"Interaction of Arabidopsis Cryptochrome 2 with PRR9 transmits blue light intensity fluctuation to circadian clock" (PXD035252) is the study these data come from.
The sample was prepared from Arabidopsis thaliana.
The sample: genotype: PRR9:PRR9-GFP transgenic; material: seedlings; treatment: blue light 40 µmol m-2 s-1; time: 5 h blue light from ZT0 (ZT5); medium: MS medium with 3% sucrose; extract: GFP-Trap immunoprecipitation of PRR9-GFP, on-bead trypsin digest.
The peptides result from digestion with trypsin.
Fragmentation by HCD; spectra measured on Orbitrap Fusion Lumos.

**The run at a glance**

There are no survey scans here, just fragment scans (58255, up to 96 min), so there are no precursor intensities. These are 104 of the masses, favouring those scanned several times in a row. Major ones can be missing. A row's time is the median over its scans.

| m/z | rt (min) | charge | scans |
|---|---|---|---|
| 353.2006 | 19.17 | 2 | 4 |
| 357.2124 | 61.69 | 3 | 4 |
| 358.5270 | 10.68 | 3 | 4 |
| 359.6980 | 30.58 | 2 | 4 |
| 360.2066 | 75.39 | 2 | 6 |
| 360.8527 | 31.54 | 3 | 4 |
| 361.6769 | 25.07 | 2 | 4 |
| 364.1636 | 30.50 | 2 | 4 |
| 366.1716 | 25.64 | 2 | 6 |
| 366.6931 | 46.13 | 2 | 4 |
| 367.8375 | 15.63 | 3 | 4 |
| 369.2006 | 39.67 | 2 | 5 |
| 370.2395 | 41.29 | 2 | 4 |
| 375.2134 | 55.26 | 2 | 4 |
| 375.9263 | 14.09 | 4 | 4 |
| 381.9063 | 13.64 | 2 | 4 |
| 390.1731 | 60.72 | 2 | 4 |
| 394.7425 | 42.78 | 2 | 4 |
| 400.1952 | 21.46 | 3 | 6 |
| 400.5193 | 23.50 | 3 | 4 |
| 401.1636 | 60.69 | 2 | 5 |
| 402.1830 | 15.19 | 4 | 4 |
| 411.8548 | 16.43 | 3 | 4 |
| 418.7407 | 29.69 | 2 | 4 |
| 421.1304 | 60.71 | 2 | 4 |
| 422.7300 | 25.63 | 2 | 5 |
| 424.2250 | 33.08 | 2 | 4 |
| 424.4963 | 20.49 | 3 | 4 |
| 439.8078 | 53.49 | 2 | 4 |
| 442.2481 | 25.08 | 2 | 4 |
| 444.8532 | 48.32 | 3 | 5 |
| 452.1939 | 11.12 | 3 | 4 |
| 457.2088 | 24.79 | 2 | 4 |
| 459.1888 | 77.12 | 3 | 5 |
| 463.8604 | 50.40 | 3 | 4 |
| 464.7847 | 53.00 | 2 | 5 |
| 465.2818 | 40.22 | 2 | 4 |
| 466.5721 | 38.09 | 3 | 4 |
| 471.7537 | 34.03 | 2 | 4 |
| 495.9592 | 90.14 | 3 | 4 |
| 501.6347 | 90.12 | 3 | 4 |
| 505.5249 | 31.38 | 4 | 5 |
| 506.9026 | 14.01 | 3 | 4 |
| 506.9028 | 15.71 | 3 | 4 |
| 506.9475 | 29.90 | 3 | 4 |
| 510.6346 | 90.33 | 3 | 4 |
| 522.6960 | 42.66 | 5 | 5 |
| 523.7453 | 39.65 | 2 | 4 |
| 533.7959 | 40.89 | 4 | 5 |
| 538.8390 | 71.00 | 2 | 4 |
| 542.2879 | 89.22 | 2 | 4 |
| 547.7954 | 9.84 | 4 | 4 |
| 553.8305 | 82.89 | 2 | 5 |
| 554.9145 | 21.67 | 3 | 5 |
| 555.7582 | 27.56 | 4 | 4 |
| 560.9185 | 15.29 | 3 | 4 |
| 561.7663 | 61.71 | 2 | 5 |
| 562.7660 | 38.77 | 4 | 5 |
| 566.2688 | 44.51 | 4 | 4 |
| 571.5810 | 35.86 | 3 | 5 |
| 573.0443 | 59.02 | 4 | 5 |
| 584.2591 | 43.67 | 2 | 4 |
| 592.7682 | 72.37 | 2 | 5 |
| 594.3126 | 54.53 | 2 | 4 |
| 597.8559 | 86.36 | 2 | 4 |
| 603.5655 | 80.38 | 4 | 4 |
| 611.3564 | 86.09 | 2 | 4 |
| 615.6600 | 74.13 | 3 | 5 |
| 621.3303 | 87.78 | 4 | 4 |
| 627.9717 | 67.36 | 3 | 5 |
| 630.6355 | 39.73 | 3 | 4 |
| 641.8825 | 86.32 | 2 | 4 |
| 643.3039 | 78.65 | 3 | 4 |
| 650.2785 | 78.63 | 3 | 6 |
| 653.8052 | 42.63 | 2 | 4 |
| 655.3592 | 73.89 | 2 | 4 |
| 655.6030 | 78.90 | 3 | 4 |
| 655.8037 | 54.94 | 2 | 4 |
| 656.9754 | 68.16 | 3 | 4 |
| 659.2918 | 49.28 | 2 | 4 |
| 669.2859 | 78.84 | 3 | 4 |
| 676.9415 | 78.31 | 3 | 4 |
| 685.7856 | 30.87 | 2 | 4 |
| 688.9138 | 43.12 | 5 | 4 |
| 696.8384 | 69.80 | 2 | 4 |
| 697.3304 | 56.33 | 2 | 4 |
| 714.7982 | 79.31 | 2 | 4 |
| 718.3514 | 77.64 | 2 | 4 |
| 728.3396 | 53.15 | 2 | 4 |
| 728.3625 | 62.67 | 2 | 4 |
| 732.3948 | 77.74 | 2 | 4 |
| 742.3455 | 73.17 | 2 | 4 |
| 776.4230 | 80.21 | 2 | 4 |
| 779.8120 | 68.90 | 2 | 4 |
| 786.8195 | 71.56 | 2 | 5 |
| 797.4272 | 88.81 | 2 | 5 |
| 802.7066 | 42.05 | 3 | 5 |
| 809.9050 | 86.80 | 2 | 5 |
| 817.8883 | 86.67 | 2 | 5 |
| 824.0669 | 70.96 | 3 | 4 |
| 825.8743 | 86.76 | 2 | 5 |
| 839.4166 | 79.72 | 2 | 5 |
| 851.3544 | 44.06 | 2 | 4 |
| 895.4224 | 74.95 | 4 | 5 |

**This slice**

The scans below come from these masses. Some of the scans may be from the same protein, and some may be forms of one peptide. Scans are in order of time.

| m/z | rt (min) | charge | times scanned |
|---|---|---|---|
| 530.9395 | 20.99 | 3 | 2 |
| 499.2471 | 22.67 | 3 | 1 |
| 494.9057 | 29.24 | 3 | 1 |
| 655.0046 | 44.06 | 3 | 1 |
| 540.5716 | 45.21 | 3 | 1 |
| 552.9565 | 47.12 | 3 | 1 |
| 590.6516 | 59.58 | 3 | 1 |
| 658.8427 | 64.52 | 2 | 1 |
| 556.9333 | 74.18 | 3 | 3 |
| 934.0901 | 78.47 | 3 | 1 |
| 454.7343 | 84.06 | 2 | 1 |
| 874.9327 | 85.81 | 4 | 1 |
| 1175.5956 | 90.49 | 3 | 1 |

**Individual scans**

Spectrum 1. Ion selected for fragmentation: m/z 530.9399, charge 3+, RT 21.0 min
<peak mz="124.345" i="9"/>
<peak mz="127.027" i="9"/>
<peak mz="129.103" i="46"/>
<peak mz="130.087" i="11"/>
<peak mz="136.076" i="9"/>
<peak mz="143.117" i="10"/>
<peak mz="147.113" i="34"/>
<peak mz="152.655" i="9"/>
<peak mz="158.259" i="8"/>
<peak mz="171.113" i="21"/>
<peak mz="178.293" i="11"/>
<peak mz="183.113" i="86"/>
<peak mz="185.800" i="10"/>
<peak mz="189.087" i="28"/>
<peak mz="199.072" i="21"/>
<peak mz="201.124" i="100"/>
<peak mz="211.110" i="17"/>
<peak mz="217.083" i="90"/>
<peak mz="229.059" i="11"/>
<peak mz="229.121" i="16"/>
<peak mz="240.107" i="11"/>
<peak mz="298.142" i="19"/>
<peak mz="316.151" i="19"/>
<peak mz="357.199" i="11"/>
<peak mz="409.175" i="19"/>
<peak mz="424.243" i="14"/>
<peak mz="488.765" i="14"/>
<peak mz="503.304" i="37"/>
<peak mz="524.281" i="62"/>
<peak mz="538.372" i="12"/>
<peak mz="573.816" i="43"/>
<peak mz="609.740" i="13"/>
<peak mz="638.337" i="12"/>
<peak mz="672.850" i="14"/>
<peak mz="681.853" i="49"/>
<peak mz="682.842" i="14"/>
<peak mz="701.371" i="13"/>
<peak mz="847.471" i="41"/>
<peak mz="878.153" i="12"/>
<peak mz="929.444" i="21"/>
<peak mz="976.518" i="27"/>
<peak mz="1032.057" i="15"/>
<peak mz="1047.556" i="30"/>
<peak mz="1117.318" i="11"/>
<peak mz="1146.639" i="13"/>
Best hit: EVSEVAESEKPMKK - confident, 99%
From: Ribosomal protein L1p/L10e family (T20N10_10, Q9LXT5)
Peak identities: 129.103 [y1-H2O]; 130.087 [y1-NH3]; 143.117 [VA-CO internal]; 147.113 [y1]; 171.113 [VA internal]; 189.087 [SE-CO internal]; 199.072 [SE-H2O internal]; 201.124 [a2]; 211.110 [b2-H2O]; 217.083 [SE internal]; 229.121 [b2]; 298.142 [b3-H2O]; 316.151 [b3]; 357.199 [KPM internal]; 424.243 [y7^2]; 488.765 [y8^2]; 503.304 [y4]; 524.281 [y9^2]; 573.816 [y10^2]; 638.337 [y11^2]; 672.850 [y12-H2O^2]; 681.853 [y12^2]; 847.471 [y7]; 976.518 [y8]; 1047.556 [y9]

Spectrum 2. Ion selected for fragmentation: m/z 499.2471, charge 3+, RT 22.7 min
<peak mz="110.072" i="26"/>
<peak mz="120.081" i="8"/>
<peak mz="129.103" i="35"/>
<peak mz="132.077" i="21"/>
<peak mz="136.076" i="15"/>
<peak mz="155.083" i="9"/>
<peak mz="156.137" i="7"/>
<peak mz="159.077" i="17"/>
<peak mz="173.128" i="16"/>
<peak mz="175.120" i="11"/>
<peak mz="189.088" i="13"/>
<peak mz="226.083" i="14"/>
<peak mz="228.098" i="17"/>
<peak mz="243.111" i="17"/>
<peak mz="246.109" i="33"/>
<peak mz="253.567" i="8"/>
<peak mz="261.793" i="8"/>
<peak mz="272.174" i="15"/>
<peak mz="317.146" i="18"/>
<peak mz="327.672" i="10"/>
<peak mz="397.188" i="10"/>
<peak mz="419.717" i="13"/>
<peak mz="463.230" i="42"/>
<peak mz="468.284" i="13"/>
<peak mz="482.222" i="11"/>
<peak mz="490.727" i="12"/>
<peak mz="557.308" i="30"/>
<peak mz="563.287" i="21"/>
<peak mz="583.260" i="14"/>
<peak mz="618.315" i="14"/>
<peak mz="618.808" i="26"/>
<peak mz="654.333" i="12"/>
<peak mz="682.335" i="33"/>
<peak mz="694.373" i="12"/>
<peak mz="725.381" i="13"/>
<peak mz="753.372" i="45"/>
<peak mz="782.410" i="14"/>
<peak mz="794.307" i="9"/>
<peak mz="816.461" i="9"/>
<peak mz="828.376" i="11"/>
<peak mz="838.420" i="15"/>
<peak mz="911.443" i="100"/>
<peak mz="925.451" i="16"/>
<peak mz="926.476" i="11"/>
Best hit: NQQSLSGSHGEVPR - confident, 99%
From: Serine/threonine-protein kinase TOR (TOR, Q9FR53)
Peak identities: 110.072 [imm H]; 175.120 [y1]; 226.083 [b2-NH3]; 243.111 [b2]; 272.174 [y2]; 419.717 [y8^2]; 463.230 [y9^2]; 557.308 [y5]; 563.287 [y11^2]; 618.315 [y12-H2O^2]; 618.808 [y12-NH3^2]; 682.335 [y13-H2O^2]; 694.373 [y6]; 838.420 [y8]; 925.451 [y9]

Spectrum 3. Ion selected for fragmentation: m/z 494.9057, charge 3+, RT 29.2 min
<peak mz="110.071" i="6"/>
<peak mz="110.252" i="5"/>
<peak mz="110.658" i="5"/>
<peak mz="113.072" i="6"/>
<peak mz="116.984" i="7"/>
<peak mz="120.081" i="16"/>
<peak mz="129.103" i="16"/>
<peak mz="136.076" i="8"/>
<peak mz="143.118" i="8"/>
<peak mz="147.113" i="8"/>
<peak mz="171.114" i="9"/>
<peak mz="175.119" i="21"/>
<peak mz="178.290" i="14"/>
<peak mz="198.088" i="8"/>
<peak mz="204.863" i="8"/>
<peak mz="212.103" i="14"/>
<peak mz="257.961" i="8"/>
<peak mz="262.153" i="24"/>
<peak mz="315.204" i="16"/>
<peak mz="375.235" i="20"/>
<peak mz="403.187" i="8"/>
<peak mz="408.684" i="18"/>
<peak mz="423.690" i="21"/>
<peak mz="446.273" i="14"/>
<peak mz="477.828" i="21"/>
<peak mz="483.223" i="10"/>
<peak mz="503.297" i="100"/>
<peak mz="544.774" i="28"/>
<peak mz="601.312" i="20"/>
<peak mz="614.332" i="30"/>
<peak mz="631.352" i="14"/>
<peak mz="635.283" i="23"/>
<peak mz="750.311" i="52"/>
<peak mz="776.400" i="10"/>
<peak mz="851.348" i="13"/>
Best hit: FRESDDTQGALSR as its M+1 isotope - confident, 99%
From: At3g19650 (At3g19650, Q9LJN1)
Peak identities: 120.081 [imm F]; 175.119 [y1]; 262.153 [y2]; 375.235 [y3]; 446.273 [y4]; 503.297 [y5]; 614.332 [y6-NH3]; 631.352 [y6]; 635.283 [b5]; 750.311 [b6]; 851.348 [b7]

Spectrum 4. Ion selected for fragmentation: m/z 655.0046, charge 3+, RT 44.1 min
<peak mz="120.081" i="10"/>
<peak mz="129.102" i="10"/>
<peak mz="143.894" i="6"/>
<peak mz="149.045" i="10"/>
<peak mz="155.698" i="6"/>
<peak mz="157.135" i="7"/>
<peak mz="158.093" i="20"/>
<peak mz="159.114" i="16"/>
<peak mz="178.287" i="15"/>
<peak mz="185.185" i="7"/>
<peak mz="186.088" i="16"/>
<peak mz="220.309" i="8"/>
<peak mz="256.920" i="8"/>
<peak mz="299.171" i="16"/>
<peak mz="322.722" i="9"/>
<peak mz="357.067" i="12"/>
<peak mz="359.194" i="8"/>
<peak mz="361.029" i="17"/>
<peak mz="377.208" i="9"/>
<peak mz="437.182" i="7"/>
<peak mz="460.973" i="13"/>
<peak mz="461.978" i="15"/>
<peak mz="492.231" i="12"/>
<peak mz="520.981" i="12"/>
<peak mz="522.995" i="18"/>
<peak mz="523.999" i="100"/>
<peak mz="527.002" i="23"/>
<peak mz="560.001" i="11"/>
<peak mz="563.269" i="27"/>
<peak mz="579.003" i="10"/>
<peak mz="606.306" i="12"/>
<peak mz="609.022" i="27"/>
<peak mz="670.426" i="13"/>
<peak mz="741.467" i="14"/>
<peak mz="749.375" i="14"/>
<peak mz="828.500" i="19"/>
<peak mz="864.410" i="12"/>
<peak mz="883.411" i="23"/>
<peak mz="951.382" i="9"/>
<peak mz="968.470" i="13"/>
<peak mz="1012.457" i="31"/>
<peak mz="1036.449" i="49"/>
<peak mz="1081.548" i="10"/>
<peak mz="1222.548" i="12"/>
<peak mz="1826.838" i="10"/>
Best hit: KKGGSVLASVGDDSVADETK - confident, 99%
From: Eukaryotic translation initiation factor 5B (AT9943_LOCUS5686, A0A7G2E3E1)
Peak identities: 129.102 [b2^2]; 359.194 [y3-H2O]; 377.208 [y3]; 492.231 [y4]; 563.269 [y5]; 670.426 [b7]; 741.467 [b8]; 749.375 [y7]; 828.500 [b9]; 864.410 [y8]; 1036.449 [y10]; 1222.548 [y12]

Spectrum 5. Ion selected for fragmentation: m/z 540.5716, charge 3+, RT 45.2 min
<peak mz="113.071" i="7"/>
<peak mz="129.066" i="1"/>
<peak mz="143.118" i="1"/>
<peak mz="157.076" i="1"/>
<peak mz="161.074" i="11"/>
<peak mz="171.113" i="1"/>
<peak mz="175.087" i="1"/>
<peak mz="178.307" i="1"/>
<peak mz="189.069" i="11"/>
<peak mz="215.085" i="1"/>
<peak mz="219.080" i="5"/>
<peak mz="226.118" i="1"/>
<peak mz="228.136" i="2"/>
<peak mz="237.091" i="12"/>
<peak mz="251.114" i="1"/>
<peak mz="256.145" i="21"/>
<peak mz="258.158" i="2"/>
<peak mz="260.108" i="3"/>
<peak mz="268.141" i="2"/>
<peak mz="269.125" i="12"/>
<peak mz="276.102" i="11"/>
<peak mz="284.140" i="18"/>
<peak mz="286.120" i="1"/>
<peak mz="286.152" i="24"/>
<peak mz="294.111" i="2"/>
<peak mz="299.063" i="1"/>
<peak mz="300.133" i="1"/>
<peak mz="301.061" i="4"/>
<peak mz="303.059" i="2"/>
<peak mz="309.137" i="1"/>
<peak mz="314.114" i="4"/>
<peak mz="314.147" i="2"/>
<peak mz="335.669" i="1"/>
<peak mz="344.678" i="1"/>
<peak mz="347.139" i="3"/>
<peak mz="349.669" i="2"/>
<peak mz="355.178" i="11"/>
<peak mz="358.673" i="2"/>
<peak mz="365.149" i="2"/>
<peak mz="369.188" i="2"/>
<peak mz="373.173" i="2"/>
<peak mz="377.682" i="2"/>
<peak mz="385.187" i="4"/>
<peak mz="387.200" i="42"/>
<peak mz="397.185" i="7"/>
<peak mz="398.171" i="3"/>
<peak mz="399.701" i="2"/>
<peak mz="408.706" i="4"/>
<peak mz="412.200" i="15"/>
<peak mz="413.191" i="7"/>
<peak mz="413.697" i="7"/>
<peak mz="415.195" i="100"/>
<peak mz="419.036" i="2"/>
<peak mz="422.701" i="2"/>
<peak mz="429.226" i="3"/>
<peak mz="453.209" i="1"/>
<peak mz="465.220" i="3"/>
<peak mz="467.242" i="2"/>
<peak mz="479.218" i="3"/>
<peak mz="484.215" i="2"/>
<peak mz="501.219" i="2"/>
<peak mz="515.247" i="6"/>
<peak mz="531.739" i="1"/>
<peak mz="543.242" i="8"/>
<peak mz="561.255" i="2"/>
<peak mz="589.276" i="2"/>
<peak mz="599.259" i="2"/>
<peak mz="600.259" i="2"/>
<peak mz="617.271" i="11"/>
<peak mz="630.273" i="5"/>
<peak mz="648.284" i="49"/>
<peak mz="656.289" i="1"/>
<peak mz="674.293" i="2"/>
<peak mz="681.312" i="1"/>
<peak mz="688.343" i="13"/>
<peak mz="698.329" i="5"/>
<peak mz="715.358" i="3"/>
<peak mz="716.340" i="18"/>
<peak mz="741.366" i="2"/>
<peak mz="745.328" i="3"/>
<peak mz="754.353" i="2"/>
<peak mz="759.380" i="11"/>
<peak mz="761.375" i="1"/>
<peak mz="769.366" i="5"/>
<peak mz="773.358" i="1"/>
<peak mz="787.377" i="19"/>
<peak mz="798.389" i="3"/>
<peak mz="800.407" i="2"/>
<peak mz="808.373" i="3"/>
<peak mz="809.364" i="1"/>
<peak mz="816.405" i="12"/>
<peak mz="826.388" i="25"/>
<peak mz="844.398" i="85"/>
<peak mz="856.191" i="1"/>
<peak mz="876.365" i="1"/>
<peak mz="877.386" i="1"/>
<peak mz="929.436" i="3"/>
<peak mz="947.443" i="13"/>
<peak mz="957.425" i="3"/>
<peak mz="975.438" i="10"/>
Best hit: unknown

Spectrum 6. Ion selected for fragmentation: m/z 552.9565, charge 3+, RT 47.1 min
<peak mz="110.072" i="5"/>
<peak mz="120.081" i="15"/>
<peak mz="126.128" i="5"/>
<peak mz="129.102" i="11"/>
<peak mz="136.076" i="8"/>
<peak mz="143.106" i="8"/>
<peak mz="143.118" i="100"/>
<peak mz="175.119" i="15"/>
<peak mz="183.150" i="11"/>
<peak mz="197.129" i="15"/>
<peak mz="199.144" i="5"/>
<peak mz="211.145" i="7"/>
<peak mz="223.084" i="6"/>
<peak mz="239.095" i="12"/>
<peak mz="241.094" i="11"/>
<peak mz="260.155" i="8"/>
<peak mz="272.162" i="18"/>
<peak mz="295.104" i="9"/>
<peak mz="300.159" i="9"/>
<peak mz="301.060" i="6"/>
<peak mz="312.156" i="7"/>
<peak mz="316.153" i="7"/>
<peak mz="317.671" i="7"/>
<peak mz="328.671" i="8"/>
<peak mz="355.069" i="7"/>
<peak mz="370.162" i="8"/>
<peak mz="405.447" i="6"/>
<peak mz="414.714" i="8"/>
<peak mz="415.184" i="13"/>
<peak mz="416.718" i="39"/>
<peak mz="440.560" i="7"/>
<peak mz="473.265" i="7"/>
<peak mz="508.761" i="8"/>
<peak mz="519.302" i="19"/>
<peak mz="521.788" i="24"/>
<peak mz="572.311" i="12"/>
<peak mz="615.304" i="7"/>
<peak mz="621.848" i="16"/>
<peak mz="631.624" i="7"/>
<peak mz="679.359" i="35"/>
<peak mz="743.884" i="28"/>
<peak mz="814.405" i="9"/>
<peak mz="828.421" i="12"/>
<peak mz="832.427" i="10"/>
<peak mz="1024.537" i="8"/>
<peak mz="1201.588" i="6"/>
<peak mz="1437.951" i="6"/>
Best hit: (+57.02)-IEDVTPIPTDSTRR - fairly confident, 90%
From: Small ribosomal subunit protein uS11z (RPS14A, Q9SIH0) (or a close relative)
Peak identities: 143.118 [a1]; 175.119 [y1]; 183.150 [PI-CO internal]; 211.145 [PI internal]; 260.155 [y4^2]; 272.162 [a2]; 300.159 [b2]; 316.153 [DVT internal]; 317.671 [y5^2]; 415.184 [b3]; 416.718 [y7^2]; 473.265 [y8^2]; 519.302 [y4]; 521.788 [y9^2]; 572.311 [y10^2]; 615.304 [b5]; 621.848 [y11^2]; 679.359 [y12^2]; 743.884 [y13^2]; 832.427 [y7]

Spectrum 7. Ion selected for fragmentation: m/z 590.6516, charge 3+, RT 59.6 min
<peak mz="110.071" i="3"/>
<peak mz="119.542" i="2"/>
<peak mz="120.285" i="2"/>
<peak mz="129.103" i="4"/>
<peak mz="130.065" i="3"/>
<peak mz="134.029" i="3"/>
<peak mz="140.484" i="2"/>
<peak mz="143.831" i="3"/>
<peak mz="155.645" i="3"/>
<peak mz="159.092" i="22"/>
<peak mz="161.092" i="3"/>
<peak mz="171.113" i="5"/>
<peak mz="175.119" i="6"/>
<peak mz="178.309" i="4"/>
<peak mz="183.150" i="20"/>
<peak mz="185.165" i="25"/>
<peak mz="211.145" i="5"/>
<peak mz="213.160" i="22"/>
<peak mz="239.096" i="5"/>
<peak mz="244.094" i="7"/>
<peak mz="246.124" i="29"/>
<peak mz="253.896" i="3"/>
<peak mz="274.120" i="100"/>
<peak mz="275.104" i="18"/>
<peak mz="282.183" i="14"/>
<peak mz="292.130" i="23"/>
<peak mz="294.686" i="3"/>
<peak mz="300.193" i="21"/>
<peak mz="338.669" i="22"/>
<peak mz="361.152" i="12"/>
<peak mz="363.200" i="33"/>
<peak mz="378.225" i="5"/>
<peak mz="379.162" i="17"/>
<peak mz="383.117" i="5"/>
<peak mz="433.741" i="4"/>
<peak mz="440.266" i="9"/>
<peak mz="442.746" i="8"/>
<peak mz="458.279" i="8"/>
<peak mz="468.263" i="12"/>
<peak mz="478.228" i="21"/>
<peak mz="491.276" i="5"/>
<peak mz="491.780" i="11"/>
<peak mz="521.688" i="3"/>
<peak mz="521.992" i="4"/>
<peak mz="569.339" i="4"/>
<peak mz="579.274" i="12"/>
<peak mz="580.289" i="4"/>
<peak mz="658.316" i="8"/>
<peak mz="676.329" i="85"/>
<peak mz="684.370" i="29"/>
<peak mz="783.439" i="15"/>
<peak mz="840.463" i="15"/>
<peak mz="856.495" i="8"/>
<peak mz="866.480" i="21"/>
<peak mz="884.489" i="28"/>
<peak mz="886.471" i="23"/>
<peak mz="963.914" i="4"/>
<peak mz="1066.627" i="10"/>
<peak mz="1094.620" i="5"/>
Best hit: IGRIEDVTPIPTDSTR - confident, 99%
From: Small ribosomal subunit protein uS11z (RPS14A, Q9SIH0) (or a close relative)
Peak identities: 171.113 [b2]; 175.119 [y1]; 183.150 [PI-CO internal]; 211.145 [PI internal]; 338.669 [y6^2]; 363.200 [y3]; 433.741 [b8-H2O^2]; 442.746 [b8^2]; 478.228 [y4]; 491.276 [b9^2]; 569.339 [b5]; 579.274 [y5]; 658.316 [y6-H2O]; 676.329 [y6]; 684.370 [b6]; 783.439 [b7]; 856.495 [a8]; 866.480 [b8-H2O]; 884.489 [b8]; 886.471 [y8]; 1066.627 [a10]; 1094.620 [b10]

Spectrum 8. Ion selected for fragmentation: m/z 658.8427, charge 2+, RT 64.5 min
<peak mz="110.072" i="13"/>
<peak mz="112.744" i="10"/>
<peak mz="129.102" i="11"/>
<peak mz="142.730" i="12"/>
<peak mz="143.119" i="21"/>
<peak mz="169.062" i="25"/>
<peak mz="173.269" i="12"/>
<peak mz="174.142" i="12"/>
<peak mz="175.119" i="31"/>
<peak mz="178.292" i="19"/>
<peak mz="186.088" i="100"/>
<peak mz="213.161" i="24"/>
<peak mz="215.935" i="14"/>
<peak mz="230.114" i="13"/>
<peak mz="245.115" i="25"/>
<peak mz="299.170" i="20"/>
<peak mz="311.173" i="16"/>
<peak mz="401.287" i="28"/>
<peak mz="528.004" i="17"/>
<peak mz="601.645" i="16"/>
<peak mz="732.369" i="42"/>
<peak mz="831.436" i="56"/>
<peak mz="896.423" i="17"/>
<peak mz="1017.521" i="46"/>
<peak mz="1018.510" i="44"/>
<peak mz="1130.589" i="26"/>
Best hit: GQIWVNGESIGR as its M+1 isotope - fairly confident, 90%
From: Beta-galactosidase 3 (BGAL3, Q9SCV9)
Peak identities: 169.062 [b2-NH3]; 175.119 [y1]; 186.088 [b2]; 299.170 [b3]; 732.369 [y7]; 831.436 [y8]; 1017.521 [y9]; 1130.589 [y10]

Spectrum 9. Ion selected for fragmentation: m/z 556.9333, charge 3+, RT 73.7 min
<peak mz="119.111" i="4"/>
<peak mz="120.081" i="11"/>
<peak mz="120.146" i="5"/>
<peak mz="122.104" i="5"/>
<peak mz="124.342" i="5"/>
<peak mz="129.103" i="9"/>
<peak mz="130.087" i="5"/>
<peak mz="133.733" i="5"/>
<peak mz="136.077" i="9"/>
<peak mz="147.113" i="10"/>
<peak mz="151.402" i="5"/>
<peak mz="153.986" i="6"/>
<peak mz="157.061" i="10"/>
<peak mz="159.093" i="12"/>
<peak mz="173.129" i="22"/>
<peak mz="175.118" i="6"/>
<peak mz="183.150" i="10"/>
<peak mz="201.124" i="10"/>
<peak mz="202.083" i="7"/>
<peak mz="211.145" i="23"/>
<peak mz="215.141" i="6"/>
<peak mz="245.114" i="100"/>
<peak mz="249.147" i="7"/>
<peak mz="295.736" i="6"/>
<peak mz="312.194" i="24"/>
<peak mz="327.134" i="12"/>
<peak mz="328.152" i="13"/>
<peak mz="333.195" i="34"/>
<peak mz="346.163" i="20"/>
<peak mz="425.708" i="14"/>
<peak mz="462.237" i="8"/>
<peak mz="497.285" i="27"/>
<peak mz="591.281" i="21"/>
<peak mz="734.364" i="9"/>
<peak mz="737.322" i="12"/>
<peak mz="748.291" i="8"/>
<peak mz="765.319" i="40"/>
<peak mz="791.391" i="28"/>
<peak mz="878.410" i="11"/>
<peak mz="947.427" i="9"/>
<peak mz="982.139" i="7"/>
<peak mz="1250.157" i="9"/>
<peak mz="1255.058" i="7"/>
Best hit: SNYRDELSLEEWK - confident, 99%
From: Eukaryotic translation initiation factor 5B (AT9943_LOCUS5686, A0A7G2E3E1)
Peak identities: 129.103 [y1-H2O]; 130.087 [y1-NH3]; 136.077 [imm Y]; 147.113 [y1]; 159.093 [imm W]; 202.083 [b2]; 333.195 [y2]; 462.237 [y3]; 591.281 [y4]; 734.364 [y11^2]; 737.322 [a6]; 748.291 [b6-NH3]; 765.319 [b6]; 791.391 [y6]; 878.410 [b7]; 947.427 [b8-H2O]

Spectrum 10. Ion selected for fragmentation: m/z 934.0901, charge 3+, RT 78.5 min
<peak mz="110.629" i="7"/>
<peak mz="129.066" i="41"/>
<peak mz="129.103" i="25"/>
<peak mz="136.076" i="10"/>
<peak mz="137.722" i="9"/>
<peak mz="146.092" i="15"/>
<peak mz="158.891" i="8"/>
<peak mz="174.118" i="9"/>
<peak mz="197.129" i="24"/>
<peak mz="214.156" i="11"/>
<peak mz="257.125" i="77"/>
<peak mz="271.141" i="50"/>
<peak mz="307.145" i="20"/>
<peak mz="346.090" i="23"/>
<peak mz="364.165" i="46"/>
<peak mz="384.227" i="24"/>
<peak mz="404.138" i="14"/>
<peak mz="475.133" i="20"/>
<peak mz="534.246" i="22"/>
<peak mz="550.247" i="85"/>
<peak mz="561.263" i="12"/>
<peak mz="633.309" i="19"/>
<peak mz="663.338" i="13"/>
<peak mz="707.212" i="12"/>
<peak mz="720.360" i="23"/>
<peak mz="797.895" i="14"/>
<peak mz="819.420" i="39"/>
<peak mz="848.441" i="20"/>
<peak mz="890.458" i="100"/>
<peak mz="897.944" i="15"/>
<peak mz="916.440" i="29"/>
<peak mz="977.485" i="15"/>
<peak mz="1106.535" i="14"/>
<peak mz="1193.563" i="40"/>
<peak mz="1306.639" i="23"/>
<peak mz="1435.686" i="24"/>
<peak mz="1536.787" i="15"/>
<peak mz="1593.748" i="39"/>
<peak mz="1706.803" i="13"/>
Best hit: GAQIDDDEYSIGTELSEESKVEEEK - confident, 99%
From: Eukaryotic translation initiation factor 5B (AT9943_LOCUS5686, A0A7G2E3E1)
Peak identities: 129.066 [b2]; 129.103 [y1-H2O]; 136.076 [imm Y]; 257.125 [b3]; 346.090 [DDD internal]; 475.133 [DDDE internal]; 534.246 [y4]; 633.309 [y5]; 848.441 [y7]; 977.485 [y8]; 1106.535 [y9]; 1193.563 [y10]; 1306.639 [y11]; 1435.686 [y12]; 1593.748 [y14]; 1706.803 [y15]

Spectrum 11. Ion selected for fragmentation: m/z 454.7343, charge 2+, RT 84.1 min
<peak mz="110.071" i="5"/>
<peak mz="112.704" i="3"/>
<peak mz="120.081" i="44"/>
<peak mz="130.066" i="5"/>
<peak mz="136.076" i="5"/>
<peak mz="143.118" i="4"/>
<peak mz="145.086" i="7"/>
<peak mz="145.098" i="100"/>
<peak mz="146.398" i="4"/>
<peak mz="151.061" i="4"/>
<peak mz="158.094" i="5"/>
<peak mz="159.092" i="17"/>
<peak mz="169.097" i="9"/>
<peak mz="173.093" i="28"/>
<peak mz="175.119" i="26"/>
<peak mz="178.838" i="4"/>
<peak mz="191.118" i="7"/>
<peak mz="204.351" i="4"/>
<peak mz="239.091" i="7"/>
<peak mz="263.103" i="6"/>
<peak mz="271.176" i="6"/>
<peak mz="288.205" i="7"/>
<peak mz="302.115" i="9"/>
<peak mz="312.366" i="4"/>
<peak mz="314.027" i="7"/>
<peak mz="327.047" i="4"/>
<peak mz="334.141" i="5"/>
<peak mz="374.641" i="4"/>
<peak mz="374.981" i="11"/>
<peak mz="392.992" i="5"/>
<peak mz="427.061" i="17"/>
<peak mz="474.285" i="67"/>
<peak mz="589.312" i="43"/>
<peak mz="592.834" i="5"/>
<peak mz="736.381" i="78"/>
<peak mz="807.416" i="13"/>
Best hit: TAFDWLR - confident, 99%
From: Serine/threonine-protein kinase TOR (TOR, Q9FR53)
Peak identities: 120.081 [imm F]; 145.098 [a2]; 158.094 [y1-NH3]; 159.092 [imm W]; 173.093 [b2]; 175.119 [y1]; 263.103 [FD internal]; 271.176 [y2-NH3]; 288.205 [y2]; 302.115 [DW internal]; 334.141 [AFD internal]; 474.285 [y3]; 589.312 [y4]; 736.381 [y5]; 807.416 [y6]

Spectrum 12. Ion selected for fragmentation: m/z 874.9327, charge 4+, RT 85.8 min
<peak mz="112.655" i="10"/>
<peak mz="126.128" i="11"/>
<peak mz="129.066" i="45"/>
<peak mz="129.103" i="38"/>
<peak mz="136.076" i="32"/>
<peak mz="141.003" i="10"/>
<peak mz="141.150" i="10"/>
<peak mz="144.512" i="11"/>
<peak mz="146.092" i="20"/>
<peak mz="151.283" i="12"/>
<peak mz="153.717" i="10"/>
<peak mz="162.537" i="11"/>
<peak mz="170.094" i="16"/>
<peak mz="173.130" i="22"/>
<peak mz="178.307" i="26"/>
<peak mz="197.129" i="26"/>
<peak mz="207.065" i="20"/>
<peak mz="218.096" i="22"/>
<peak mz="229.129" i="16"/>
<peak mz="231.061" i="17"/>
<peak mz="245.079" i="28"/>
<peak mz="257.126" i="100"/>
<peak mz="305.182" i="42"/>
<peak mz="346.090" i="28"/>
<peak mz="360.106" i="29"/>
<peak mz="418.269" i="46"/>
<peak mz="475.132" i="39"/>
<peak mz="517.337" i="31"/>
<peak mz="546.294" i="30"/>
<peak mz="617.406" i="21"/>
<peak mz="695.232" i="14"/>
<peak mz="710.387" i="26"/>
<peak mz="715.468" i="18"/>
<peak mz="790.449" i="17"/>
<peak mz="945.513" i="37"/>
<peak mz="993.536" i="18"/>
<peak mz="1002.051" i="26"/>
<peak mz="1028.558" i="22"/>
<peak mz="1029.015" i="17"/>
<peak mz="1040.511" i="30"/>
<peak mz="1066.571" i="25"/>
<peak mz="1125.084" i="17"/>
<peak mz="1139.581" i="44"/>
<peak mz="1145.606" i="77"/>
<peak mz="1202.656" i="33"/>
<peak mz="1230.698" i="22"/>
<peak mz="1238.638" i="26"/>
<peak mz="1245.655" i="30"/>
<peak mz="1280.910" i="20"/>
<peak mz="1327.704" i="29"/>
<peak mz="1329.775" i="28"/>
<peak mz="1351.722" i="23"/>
Against scan 10, this peptide measures about 696.45 Da heavier. The peaks in common include scan 10's b2 and b3. Shifted by that mass: that scan's y4 to 1230.698 (y11 here), y5 to 1329.775 (y12 here).
Best hit: GAQIDDDEYSIGTELSEESKVEEEKVVVITGK - fairly confident, 90%
From: Eukaryotic translation initiation factor 5B (AT9943_LOCUS5686, A0A7G2E3E1)
Peak identities: 129.066 [b2]; 129.103 [y1-H2O]; 136.076 [imm Y]; 229.129 [a3]; 231.061 [DD internal]; 245.079 [DE internal]; 257.126 [b3]; 305.182 [y3]; 346.090 [DDD internal]; 360.106 [DDE internal]; 418.269 [y4]; 475.132 [DDDE internal]; 517.337 [y5]; 715.468 [y7]; 945.513 [y17^2]; 993.536 [y18-NH3^2]; 1002.051 [y18^2]; 1066.571 [y19^2]; 1145.606 [y21^2]; 1230.698 [y11]; 1245.655 [y23^2]; 1329.775 [y12]

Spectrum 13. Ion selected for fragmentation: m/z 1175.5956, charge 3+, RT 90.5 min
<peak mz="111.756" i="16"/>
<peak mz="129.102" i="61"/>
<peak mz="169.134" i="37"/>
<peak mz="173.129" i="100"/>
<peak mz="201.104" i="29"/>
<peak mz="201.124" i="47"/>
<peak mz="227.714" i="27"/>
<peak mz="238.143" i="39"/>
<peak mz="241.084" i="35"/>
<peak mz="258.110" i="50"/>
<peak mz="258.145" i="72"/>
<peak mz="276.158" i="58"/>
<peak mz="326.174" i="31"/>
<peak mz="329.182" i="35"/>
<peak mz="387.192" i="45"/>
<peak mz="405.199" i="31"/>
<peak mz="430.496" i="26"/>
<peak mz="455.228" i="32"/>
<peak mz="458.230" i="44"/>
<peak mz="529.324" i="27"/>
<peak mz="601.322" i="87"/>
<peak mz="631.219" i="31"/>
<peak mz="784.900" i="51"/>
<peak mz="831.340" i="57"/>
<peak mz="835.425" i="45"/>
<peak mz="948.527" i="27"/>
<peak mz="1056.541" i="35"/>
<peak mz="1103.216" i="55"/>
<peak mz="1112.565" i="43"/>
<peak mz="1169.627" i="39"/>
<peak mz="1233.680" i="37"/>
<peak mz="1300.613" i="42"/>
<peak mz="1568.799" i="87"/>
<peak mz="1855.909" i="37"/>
Best hit: TVQEEEDLDKLLAALGETPAAERPASSTPVEEK as its M+1 isotope - fairly confident, 90%
From: Eukaryotic translation initiation factor 5B (AT9943_LOCUS5686, A0A7G2E3E1)
Peak identities: 129.102 [y1-H2O]; 173.129 [a2]; 201.124 [b2]; 258.110 [QE internal]; 258.145 [y2-H2O]; 276.158 [y2]; 326.174 [PVE internal]; 329.182 [b3]; 387.192 [y3-H2O]; 405.199 [y3]; 458.230 [b4]; 601.322 [y5]; 784.900 [y15^2]; 831.340 [b7]; 835.425 [y16^2]; 1568.799 [y15]; 1855.909 [y18]

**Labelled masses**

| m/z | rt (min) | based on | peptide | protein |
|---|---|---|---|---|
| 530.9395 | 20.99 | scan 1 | EVSEVAESEKPMKK | Ribosomal protein L1p/L10e family (Q9LXT5) |
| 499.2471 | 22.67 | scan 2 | NQQSLSGSHGEVPR | TOR |
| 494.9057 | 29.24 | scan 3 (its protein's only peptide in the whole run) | FRESDDTQGALSR as its M+1 isotope | At3g19650 (Q9LJN1) (rests on one peptide) |
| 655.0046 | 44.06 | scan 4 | KKGGSVLASVGDDSVADETK | Eukaryotic translation initiation factor 5B (A0A7G2E3E1) |
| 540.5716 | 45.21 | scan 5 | unknown | - |
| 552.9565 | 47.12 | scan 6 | (+57.02)-IEDVTPIPTDSTRR | RPS14A (or a close relative) |
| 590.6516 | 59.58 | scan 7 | IGRIEDVTPIPTDSTR | RPS14A (or a close relative) |
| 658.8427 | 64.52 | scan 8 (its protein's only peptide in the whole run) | GQIWVNGESIGR as its M+1 isotope | BGAL3 (rests on one peptide) |
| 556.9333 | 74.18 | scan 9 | SNYRDELSLEEWK | Eukaryotic translation initiation factor 5B (A0A7G2E3E1) |
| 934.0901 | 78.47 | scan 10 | GAQIDDDEYSIGTELSEESKVEEEK | Eukaryotic translation initiation factor 5B (A0A7G2E3E1) |
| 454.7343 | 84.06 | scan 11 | TAFDWLR | TOR |
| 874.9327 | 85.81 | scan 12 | GAQIDDDEYSIGTELSEESKVEEEKVVVITGK | Eukaryotic translation initiation factor 5B (A0A7G2E3E1) |
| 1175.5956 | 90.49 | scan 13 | TVQEEEDLDKLLAALGETPAAERPASSTPVEEK as its M+1 isotope | Eukaryotic translation initiation factor 5B (A0A7G2E3E1) |

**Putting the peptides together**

- Scans 2 and 11: 2 peptides of Serine/threonine-protein kinase TOR (TOR, Q9FR53). These scans cover residues 171-177 and 824-837 of its 2481 residues.
- Scans 4, 9, 10, 12 and 13: 5 peptides of Eukaryotic translation initiation factor 5B (AT9943_LOCUS5686, A0A7G2E3E1). These scans cover residues 32-63, 250-269, 296-328 and 1270-1282 of its 1311 residues.
- Scans 6 and 7: 2 peptides of Small ribosomal subunit protein uS11z (RPS14A, Q9SIH0). These scans cover residues 125-141 of its 150 residues. Each could also come from a close relative.